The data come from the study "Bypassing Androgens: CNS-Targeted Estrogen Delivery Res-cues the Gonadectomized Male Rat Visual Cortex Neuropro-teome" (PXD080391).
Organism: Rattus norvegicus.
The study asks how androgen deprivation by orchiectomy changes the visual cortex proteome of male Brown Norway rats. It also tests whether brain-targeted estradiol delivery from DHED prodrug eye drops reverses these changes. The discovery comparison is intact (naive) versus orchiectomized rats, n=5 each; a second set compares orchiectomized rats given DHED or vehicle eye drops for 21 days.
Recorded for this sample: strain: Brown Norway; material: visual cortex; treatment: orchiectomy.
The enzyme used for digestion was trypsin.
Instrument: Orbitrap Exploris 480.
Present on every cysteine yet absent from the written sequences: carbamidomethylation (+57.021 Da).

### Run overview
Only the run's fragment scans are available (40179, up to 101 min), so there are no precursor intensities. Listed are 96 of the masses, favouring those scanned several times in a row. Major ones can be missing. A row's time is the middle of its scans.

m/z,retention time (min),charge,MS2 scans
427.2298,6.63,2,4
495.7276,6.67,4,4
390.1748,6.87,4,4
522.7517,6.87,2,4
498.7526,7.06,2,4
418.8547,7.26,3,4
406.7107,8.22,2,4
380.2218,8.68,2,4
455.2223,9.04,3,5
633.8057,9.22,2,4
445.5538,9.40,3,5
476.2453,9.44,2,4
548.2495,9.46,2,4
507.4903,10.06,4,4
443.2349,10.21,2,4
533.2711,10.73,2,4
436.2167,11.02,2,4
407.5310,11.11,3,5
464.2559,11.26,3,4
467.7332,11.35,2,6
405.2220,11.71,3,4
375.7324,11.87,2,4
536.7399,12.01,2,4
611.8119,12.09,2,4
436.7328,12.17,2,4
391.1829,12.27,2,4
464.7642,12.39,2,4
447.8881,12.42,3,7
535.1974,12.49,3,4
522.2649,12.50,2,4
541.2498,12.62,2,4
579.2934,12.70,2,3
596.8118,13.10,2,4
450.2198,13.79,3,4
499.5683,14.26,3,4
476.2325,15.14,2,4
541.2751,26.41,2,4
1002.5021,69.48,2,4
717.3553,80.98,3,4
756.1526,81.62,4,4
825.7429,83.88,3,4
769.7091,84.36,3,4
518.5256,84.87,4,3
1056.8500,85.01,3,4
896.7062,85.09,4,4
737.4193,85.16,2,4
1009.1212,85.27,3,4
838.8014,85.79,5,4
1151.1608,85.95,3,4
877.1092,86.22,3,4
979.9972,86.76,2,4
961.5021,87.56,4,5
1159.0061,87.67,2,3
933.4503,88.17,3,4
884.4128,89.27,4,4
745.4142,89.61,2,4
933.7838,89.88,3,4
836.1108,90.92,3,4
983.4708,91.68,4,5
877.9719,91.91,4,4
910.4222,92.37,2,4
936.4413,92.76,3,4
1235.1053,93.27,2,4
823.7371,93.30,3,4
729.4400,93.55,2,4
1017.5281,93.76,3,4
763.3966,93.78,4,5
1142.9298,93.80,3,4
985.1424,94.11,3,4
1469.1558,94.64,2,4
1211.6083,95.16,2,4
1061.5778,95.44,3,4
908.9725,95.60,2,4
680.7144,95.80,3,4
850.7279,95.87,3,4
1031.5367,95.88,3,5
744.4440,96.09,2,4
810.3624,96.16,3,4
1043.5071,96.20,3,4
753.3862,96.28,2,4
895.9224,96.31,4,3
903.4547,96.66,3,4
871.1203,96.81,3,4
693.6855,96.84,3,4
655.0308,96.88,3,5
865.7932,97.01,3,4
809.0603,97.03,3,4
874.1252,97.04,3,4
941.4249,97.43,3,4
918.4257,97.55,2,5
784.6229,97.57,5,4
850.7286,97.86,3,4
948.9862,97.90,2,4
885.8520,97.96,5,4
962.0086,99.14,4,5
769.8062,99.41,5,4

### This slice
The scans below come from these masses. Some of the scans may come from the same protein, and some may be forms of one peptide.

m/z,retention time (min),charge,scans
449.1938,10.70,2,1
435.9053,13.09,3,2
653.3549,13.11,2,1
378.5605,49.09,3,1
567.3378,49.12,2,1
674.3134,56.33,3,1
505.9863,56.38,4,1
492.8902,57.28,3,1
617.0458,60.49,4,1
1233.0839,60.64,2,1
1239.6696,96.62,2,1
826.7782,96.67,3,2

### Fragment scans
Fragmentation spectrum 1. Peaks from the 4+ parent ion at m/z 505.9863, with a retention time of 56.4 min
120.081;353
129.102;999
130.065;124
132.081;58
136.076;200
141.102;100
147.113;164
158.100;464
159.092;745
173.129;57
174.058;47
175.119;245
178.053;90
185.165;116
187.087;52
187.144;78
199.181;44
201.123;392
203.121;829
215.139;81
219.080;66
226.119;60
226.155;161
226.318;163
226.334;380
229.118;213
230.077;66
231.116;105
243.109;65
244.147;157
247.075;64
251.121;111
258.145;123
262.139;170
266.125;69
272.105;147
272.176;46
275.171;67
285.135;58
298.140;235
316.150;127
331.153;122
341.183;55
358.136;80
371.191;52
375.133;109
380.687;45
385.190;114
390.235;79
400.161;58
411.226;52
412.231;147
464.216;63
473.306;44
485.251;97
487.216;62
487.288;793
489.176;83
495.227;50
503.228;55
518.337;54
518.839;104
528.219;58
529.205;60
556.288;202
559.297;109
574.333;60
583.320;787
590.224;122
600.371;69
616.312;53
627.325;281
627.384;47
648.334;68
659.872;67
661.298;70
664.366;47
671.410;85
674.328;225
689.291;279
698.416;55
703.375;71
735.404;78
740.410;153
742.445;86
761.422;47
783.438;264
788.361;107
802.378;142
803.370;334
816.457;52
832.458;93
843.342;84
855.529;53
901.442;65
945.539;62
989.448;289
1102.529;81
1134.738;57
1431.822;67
Ion assignments: 120.081: Imm-F; 129.102: y1-H2O; 147.113: y1; 159.092: Imm-W; 203.121: a2; 231.116: b2; 258.145: y2-NH3; 275.171: y2; 375.133: int(CDV); 400.161: int(DFH); 412.231: y3; 495.227: y7++; 503.228: int(KCDV); 528.219: int(DFHQ); 529.205: int(EDFH); 559.297: y4; 674.328: y5; 803.370: y6; 989.448: y7; 1102.529: y8
Proposed peptide: MVGEKCDVLWEDFHQK [99%]
Another precursor seems to contribute: MDNQVLGYKDLAAIPKDK, 4+, precursor 505.52. Ions: 247.075: b2; 262.139: y2; 390.235: y3; 487.288: y4; 489.176: b4; 600.371: y5; 671.410: y6; 742.445: y7; 855.529: y8; 1431.822: y13

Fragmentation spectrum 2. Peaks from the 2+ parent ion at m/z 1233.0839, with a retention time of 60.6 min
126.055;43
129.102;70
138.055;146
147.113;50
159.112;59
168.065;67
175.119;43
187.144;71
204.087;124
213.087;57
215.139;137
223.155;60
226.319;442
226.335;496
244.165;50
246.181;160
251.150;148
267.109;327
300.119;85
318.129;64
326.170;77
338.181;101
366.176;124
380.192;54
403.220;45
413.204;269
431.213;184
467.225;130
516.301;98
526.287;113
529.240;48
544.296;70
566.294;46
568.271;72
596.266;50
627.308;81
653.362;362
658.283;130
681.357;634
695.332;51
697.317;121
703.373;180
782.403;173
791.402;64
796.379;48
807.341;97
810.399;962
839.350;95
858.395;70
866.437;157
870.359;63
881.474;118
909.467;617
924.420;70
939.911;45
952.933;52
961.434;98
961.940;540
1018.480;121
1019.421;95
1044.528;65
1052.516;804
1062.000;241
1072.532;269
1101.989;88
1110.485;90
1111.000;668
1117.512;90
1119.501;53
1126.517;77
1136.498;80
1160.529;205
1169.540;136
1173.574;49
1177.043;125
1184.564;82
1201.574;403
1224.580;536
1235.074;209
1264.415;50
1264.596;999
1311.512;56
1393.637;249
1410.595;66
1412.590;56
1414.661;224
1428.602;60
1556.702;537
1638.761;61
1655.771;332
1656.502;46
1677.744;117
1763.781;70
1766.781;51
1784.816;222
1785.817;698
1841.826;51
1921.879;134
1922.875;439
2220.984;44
Ion assignments: 129.102: y1-H2O; 147.113: y1; 187.144: a2; 213.087: int(PD); 215.139: b2; 223.155: int(LH-CO); 246.181: y2; 251.150: int(LH); 267.109: int(HE); 300.119: int(TES-H2O); 318.129: int(TES); 326.170: b3-H2O; 338.181: int(SLH); 366.176: int(HEV); 380.192: int(LHE); 403.220: a4; 413.204: b4-H2O; 431.213: b4; 467.225: int(ESLH); 516.301: a5; 526.287: b5-H2O; 529.240: int(HEVY); 544.296: b5; 653.362: a6; 681.357: b6; 697.317: y11++; 703.373: y6; 782.403: a7; 810.399: b7; 866.437: y7; 881.474: a8; 909.467: b8; 952.933: y15-NH3++; 961.434: y15++; 1052.516: y8; 1072.532: b9; 1101.989: b18-NH3++; 1117.512: y18-NH3++; 1173.574: a10; 1201.574: b10; 1224.580: prec-NH3++; 1264.596: y10; 1393.637: y11; 1556.702: y12; 1655.771: y13; 1784.816: y14; 1921.879: y15
Proposed peptide: LTESLHEVYEPDWYGREDVK [99%]

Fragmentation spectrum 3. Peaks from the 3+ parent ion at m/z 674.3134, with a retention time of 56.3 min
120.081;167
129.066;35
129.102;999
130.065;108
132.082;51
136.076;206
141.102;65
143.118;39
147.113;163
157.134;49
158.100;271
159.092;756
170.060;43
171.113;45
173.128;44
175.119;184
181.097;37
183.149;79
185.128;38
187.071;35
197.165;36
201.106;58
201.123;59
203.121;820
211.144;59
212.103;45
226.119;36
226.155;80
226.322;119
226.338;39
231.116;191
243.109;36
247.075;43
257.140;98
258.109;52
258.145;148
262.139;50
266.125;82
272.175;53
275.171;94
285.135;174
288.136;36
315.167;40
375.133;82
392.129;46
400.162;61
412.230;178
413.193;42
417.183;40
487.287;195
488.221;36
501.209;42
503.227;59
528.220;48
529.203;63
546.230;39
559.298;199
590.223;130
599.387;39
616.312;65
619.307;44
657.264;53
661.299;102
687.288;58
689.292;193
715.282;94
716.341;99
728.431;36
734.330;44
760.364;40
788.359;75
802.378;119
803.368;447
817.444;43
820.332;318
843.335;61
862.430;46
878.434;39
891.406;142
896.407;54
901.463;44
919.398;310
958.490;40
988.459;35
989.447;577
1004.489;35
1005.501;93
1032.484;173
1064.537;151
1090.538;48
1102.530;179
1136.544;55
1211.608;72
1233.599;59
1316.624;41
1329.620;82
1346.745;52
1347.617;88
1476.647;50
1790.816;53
Same neutral mass as scan 1, at another charge and at about the same time. Recurring here: that scan's b2, y1, y2, y3, y4, y6, y7 and y8.
Ion assignments: 120.081: Imm-F; 129.102: y1-H2O; 147.113: y1; 159.092: Imm-W; 187.071: int(GE); 203.121: a2; 231.116: b2; 257.140: int(FH-CO); 258.145: y2-NH3; 266.125: int(HQ); 275.171: y2; 285.135: int(FH); 288.136: b3; 315.167: int(GEK); 375.133: int(CDV); 400.162: int(DFH); 412.230: y3; 413.193: int(FHQ); 417.183: b4; 488.221: int(CDVL); 503.227: int(KCDV); 528.220: int(DFHQ); 529.203: int(EDFH); 559.298: y4; 687.288: b6-H2O; 803.368: y6; 820.332: b7; 891.406: a8; 919.398: b8; 989.447: y7; 1004.489: a9; 1032.484: b9; 1102.530: y8; 1316.624: y10; 1347.617: b11; 1476.647: y11; 1790.816: y14
Proposed peptide: MVGEKCDVLWEDFHQK [99%]

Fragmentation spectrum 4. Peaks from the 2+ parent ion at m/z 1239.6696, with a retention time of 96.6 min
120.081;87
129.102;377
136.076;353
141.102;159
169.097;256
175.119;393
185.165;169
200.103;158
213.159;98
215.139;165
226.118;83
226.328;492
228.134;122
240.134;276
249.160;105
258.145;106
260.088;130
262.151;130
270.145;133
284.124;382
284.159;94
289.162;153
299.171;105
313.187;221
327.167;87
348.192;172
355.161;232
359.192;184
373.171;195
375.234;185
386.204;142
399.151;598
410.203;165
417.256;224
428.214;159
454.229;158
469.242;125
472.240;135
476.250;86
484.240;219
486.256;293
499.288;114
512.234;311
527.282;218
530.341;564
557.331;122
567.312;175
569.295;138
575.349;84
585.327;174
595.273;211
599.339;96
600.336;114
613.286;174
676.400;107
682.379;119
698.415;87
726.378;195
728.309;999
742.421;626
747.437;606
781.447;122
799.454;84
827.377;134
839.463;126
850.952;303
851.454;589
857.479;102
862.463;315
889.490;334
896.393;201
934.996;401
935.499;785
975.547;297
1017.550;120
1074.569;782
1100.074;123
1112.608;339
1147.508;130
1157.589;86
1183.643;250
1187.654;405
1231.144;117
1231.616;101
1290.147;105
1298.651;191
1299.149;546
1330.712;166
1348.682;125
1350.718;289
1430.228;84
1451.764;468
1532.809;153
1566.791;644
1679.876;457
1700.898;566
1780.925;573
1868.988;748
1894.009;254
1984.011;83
Ion assignments: 120.081: Imm-F; 136.076: Imm-Y; 175.119: y1; 185.165: a2; 213.159: b2; 260.088: int(DGS); 289.162: y2; 299.171: int(LGQ); 373.171: int(DGSL); 417.256: y3; 454.229: b5-H2O; 472.240: b5; 530.341: y4; 557.331: a6; 567.312: b6-H2O; 585.327: b6; 698.415: b7; 742.421: y6; 781.447: b8-H2O; 799.454: b8; 889.490: y7; 1017.550: y8; 1074.569: y9; 1187.654: y10; 1231.144: prec-NH3++; 1350.718: y11; 1451.764: y12; 1566.791: y13; 1679.876: y14; 1780.925: y15; 1894.009: y16
Proposed peptide: LVDGSLLTLDTYLGQFPDIKNR [99%]
Another precursor seems to contribute: GSITSVQAIYVPADDLTDPAPATTFAHLDATTVLSR, 3+, precursor 1238.96. Ions: 258.145: b3; 262.151: y2; 359.192: b4; 375.234: y3; 575.349: y5; 676.400: y6; 747.437: y7; 862.463: y8; 975.547: y9; 1112.608: y10; 1183.643: y11; 1330.712: y12; 1532.809: y14; 1700.898: y16; 1868.988: y18; 1984.011: y19

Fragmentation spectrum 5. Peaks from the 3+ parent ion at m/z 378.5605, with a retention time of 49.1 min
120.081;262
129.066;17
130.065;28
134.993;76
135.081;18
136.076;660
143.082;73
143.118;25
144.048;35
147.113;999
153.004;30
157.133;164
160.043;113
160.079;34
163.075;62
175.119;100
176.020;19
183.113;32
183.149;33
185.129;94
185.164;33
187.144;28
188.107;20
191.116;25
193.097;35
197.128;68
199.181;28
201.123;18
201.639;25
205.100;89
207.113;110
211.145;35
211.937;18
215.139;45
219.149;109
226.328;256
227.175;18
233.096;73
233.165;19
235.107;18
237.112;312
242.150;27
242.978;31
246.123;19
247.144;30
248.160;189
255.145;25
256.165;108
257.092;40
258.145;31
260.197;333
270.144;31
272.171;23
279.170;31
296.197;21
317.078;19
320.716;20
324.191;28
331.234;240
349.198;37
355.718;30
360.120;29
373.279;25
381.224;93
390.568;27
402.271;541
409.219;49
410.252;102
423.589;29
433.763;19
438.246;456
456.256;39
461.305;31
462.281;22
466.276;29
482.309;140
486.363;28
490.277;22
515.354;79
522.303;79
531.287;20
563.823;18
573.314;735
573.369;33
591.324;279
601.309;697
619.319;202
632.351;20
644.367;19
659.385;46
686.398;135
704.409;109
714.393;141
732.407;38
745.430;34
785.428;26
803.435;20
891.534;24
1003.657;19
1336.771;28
Ion assignments: 136.076: Imm-Y; 143.082: int(AA); 147.113: y1; 157.133: int(LA-CO); 185.129: int(LA); 191.116: b3-H2O++; 201.639: y4++; 215.139: a2; 256.165: int(LAA); 260.197: y2; 331.234: y3; 381.224: b3-H2O; 402.271: y4; 438.246: b4-H2O; 456.256: b4; 490.277: int(LRGY); 515.354: y5; 591.324: a5; 601.309: b5-H2O; 619.319: b5; 704.409: a6; 714.393: b6-H2O; 732.407: b6; 785.428: b7-H2O; 803.435: b7; 891.534: y8
Proposed peptide: ELRGYLAAIK [99%]

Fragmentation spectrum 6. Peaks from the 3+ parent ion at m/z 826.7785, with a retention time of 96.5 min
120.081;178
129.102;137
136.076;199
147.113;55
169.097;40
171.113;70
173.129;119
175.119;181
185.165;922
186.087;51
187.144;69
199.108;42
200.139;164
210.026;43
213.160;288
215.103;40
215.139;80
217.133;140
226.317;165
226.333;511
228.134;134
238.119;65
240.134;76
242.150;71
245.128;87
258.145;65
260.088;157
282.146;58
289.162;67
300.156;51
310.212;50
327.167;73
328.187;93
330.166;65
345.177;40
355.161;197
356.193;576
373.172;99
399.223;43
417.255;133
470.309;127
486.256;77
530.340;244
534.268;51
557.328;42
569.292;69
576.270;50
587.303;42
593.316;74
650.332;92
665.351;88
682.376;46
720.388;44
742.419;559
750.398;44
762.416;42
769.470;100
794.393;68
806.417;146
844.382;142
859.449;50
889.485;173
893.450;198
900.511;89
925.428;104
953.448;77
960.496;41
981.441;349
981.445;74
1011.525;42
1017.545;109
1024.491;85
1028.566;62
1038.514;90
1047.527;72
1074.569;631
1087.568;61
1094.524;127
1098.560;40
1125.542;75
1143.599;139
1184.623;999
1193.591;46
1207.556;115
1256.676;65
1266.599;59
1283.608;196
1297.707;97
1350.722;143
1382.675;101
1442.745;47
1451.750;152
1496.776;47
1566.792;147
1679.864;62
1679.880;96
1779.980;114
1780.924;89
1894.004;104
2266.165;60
The same neutral mass as scan 4, at another charge and at about the same time. Recurring here: scan 4's y7, y8, y9, y11, y13, y14, y15 and y16.
Ion assignments: 120.081: Imm-F; 136.076: Imm-Y; 175.119: y1; 185.165: a2; 213.160: b2; 240.134: int(GSL-H2O); 258.145: int(GSL); 260.088: int(DGS); 289.162: y2; 328.187: b3; 330.166: int(TLD); 373.172: int(DGSL); 417.255: y3; 530.340: y4; 742.419: y6; 889.485: y7; 1017.545: y8; 1074.569: y9; 1143.599: b21-H2O++; 1350.722: y11; 1566.792: y13; 1679.880: y14; 1780.924: y15; 1894.004: y16; 2266.165: y20
Proposed peptide: LVDGSLLTLDTYLGQFPDIKNR [99%]
Another precursor seems to contribute: TVPFCSTFAAFFTR, 2+, precursor 826.40. Ions: 859.449: y7; 960.496: y8; 1047.527: y9; 1207.556: y10

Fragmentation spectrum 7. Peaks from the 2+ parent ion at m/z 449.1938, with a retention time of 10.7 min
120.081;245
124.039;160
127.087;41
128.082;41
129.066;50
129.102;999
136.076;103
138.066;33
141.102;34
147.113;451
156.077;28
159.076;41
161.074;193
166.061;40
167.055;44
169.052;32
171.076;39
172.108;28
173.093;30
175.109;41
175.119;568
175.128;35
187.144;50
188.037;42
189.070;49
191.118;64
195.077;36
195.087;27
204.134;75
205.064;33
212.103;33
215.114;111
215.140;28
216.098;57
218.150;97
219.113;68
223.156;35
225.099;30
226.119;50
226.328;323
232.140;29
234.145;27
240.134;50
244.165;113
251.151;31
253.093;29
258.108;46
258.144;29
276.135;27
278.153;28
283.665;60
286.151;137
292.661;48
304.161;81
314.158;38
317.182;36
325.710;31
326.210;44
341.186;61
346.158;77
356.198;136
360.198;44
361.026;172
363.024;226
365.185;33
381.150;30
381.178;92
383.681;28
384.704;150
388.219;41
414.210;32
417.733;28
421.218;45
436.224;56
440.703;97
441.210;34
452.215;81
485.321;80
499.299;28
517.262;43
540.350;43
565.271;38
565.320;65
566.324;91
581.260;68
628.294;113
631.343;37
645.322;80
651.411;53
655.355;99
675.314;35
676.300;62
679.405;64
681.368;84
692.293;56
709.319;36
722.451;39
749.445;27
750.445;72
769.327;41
Ion assignments: 129.102: y1-H2O; 147.113: y1; 161.074: a2; 189.070: b2; 317.182: y3-CH4SO; 346.158: y6-H2O++; 381.178: y3; 388.219: y4-CH4SO; 452.215: y4; 517.262: y5-CH4SO; 581.260: y5; 645.322: y6-CH4SO; 692.293: y6-NH3; 709.319: y6
Proposed peptide: GMQEASM[Oxidation]K [70%] or GM[Oxidation]QEASMK [20%]

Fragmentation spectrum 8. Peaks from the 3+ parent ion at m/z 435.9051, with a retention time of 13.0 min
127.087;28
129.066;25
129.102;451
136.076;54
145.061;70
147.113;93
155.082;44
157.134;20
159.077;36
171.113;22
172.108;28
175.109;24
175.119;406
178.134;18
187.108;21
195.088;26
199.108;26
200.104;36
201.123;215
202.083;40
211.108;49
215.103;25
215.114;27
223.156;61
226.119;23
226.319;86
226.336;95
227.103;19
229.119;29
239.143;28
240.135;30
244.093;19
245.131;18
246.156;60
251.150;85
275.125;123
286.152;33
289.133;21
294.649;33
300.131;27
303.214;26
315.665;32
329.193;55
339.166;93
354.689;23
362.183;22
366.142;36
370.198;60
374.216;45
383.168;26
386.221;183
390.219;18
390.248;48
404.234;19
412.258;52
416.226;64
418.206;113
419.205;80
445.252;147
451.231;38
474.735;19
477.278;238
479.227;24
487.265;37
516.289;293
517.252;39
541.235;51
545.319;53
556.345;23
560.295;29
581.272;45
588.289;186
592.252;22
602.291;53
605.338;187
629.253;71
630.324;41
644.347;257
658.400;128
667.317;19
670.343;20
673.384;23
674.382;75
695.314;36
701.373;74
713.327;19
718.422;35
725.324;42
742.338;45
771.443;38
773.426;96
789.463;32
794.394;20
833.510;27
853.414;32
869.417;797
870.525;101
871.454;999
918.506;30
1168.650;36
Ion assignments: 175.119: y1; 239.143: y4++; 275.125: b2; 294.649: b5++; 303.214: y2; 370.198: b3-H2O; 390.219: y10+++; 390.248: y3; 451.231: int(HLEA); 477.278: y4; 517.252: b4; 560.295: a5; 588.289: b5; 605.338: y5; 673.384: a6; 701.373: b6; 718.422: y6; 771.443: y7-H2O; 789.463: y7; 918.506: y8; 1168.650: y10
Proposed peptide: HHLEALQSSKR [99%]
Another precursor seems to contribute: EVQAAQAR, 2+, precursor 436.73. Ions: 229.119: b2; 246.156: y2; 374.216: y3; 445.252: y4; 516.289: y5; 644.347: y6

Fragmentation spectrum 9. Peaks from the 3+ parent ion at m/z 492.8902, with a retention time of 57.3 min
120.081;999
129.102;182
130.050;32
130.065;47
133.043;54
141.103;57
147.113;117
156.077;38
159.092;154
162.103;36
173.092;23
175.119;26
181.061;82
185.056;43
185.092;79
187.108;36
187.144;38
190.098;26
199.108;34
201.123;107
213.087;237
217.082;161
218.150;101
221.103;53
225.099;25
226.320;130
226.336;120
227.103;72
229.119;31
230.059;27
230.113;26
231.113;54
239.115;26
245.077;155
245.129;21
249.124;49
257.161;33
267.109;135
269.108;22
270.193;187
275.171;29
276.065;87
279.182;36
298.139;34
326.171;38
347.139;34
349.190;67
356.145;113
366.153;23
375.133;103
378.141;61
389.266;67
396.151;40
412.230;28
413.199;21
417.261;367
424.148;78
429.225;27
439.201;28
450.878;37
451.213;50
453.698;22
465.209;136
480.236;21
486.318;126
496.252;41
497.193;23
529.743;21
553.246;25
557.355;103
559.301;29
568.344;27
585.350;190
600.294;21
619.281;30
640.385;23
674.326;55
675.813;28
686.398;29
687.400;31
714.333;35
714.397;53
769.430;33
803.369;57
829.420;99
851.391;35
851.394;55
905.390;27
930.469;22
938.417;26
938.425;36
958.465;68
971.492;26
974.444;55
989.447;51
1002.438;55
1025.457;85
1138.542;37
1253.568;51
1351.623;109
Compared with scan 1, the neutral mass is about 544.27 Da lighter. Recurring here: scan 1's y1, y2, y3, y4, y5, y6 and y7.
Ion assignments: 120.081: Imm-F; 129.102: y1-H2O; 133.043: a1; 147.113: y1; 159.092: Imm-W; 257.161: y2-H2O; 275.171: y2; 276.065: b2; 347.139: a3; 375.133: b3; 412.230: y3; 559.301: y4; 674.326: y5; 803.369: y6; 989.447: y7
Proposed peptide: CDVLWEDFHQK [99%]
Another precursor seems to contribute: LRFPAEDEFPDLSSHNNHMAK, 5+, precursor 491.83. Ions: 218.150: y2; 270.193: b2; 349.190: y3; 417.261: b3; 585.350: b5; 600.294: y5; 714.333: y6; 714.397: b6; 829.420: b7; 851.394: y7; 938.425: y8; 958.465: b8; 1025.457: y9; 1138.542: y10; 1253.568: y11

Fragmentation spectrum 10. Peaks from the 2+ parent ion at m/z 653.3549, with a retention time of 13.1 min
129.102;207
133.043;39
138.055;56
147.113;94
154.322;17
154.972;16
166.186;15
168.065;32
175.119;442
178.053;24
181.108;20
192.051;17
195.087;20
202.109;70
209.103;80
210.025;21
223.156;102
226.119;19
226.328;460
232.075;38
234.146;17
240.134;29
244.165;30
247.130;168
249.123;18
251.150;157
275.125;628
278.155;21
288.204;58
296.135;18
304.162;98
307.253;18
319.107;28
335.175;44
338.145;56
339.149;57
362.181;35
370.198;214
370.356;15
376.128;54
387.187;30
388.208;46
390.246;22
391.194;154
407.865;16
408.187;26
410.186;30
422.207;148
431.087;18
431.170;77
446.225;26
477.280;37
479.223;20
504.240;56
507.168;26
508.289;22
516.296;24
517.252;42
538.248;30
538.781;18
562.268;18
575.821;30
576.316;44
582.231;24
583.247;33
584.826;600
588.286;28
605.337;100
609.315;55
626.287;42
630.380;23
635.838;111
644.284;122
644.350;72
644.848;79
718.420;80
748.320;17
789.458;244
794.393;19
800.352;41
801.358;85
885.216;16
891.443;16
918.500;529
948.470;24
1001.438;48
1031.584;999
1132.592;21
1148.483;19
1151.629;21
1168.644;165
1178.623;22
The same neutral mass as scan 8, at another charge and at about the same time. Shared peaks include that scan's y1, y3, y4, y5, y6, y7, y8 and y10.
Ion assignments: 175.119: y1; 223.156: int(HL-CO); 247.130: a2; 251.150: int(HL); 275.125: b2; 370.198: b3-H2O; 388.208: b3; 390.246: y3; 477.280: y4; 516.296: y9++; 517.252: b4; 575.821: y10-H2O++; 576.316: y10-NH3++; 584.826: y10++; 588.286: b5; 605.337: y5; 644.350: prec-H2O++; 644.848: prec-H2O++ 13C; 718.420: y6; 789.458: y7; 918.500: y8; 1031.584: y9; 1168.644: y10
Proposed peptide: HHLEALQSSKR [99%]

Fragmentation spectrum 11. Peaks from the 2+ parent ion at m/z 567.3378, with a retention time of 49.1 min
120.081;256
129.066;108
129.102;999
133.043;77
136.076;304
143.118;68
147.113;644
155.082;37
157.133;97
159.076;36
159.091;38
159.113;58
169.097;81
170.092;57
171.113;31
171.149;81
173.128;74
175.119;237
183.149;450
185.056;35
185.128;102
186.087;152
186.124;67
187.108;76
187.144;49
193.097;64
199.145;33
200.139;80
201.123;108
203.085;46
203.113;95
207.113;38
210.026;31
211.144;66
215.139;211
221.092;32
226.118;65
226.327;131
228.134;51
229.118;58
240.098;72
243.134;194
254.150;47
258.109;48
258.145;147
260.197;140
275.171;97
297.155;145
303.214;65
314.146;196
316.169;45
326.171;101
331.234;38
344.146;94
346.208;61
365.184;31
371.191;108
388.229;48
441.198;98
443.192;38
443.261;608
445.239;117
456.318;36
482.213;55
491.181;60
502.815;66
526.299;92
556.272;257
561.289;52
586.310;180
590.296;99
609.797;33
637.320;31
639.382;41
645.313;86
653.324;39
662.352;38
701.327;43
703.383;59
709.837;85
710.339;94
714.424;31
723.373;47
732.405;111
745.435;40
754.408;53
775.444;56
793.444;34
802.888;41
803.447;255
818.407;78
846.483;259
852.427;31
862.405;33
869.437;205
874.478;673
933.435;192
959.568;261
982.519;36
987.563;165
The same neutral mass as scan 5, in a different charge state and at about the same time. The peaks in common include that scan's b6, b7, y1, y2 and y3.
Ion assignments: 129.102: y1-H2O; 136.076: Imm-Y; 147.113: y1; 215.139: a2; 243.134: b2; 260.197: y2; 331.234: y3; 502.815: y9++; 732.405: b6; 775.444: a7; 803.447: b7; 846.483: a8; 874.478: b8; 959.568: a9; 987.563: b9
Proposed peptide: ELRGYLAAIK [99%]
Another precursor seems to contribute: LEQGQPIDDLM[Oxidation]PAQK, 3+, precursor 566.95. Ions: 275.171: y2; 346.208: y3; 371.191: b3; 443.261: y4; 556.272: b5; 590.296: y5; 653.324: b6; 703.383: y6; 818.407: y7; 933.435: y8

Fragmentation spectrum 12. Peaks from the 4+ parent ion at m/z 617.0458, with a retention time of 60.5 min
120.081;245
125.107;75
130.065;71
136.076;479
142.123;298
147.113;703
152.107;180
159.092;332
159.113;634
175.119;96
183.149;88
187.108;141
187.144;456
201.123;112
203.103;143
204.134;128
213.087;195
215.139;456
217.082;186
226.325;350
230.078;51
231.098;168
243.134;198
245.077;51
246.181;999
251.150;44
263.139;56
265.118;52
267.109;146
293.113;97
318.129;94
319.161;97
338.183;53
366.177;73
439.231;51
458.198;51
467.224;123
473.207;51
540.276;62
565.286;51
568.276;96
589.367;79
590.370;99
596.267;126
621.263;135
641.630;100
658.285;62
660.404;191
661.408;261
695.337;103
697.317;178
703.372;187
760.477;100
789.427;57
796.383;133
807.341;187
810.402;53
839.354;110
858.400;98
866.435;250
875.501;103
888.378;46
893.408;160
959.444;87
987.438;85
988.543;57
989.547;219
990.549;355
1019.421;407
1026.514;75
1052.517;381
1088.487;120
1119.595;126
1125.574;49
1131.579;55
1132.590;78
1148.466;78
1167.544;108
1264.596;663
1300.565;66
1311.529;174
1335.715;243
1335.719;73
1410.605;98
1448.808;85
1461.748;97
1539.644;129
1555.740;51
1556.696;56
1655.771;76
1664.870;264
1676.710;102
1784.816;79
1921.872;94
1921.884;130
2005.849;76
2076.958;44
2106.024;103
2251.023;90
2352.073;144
The same neutral mass as scan 2, at another charge and at about the same time. The peaks in common include that scan's y7, y8, y10, y11++, y12, y13, y14 and y15.
Ion assignments: 136.076: Imm-Y; 147.113: y1; 159.092: Imm-W; 187.144: a2; 215.139: b2; 246.181: y2; 318.129: int(TES); 338.183: int(SLH); 366.177: int(HEV); 458.198: int(GRED); 467.224: int(ESLH); 697.317: y11++; 703.372: y6; 810.402: b7; 866.435: y7; 1052.517: y8; 1167.544: y9; 1264.596: y10; 1556.696: y12; 1655.771: y13; 1784.816: y14; 1921.872: y15; 2251.023: y18; 2352.073: y19
Proposed peptide: LTESLHEVYEPDWYGREDVK [99%]

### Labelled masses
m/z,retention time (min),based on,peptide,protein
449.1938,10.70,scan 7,GMQEASM[Oxidation]K (site uncertain),Amph
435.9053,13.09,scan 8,HHLEALQSSKR,Amph
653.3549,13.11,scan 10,HHLEALQSSKR,Amph
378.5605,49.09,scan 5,ELRGYLAAIK,Amph
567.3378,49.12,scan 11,ELRGYLAAIK,Amph
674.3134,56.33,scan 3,MVGEKCDVLWEDFHQK,Amph
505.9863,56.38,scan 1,MVGEKCDVLWEDFHQK,Amph
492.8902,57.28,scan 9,CDVLWEDFHQK,Amph
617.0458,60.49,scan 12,LTESLHEVYEPDWYGREDVK,Amph
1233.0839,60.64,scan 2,LTESLHEVYEPDWYGREDVK,Amph
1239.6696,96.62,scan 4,LVDGSLLTLDTYLGQFPDIKNR,Amph
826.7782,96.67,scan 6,LVDGSLLTLDTYLGQFPDIKNR,Amph

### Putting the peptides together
- Scans 1, 2, 3, 4, 5, 6, 7, 8, 9, 10, 11 and 12: 7 peptides of Amphiphysin (Amph, O08838). These scans cover residues 59-134 and 150-160 of its 683 residues.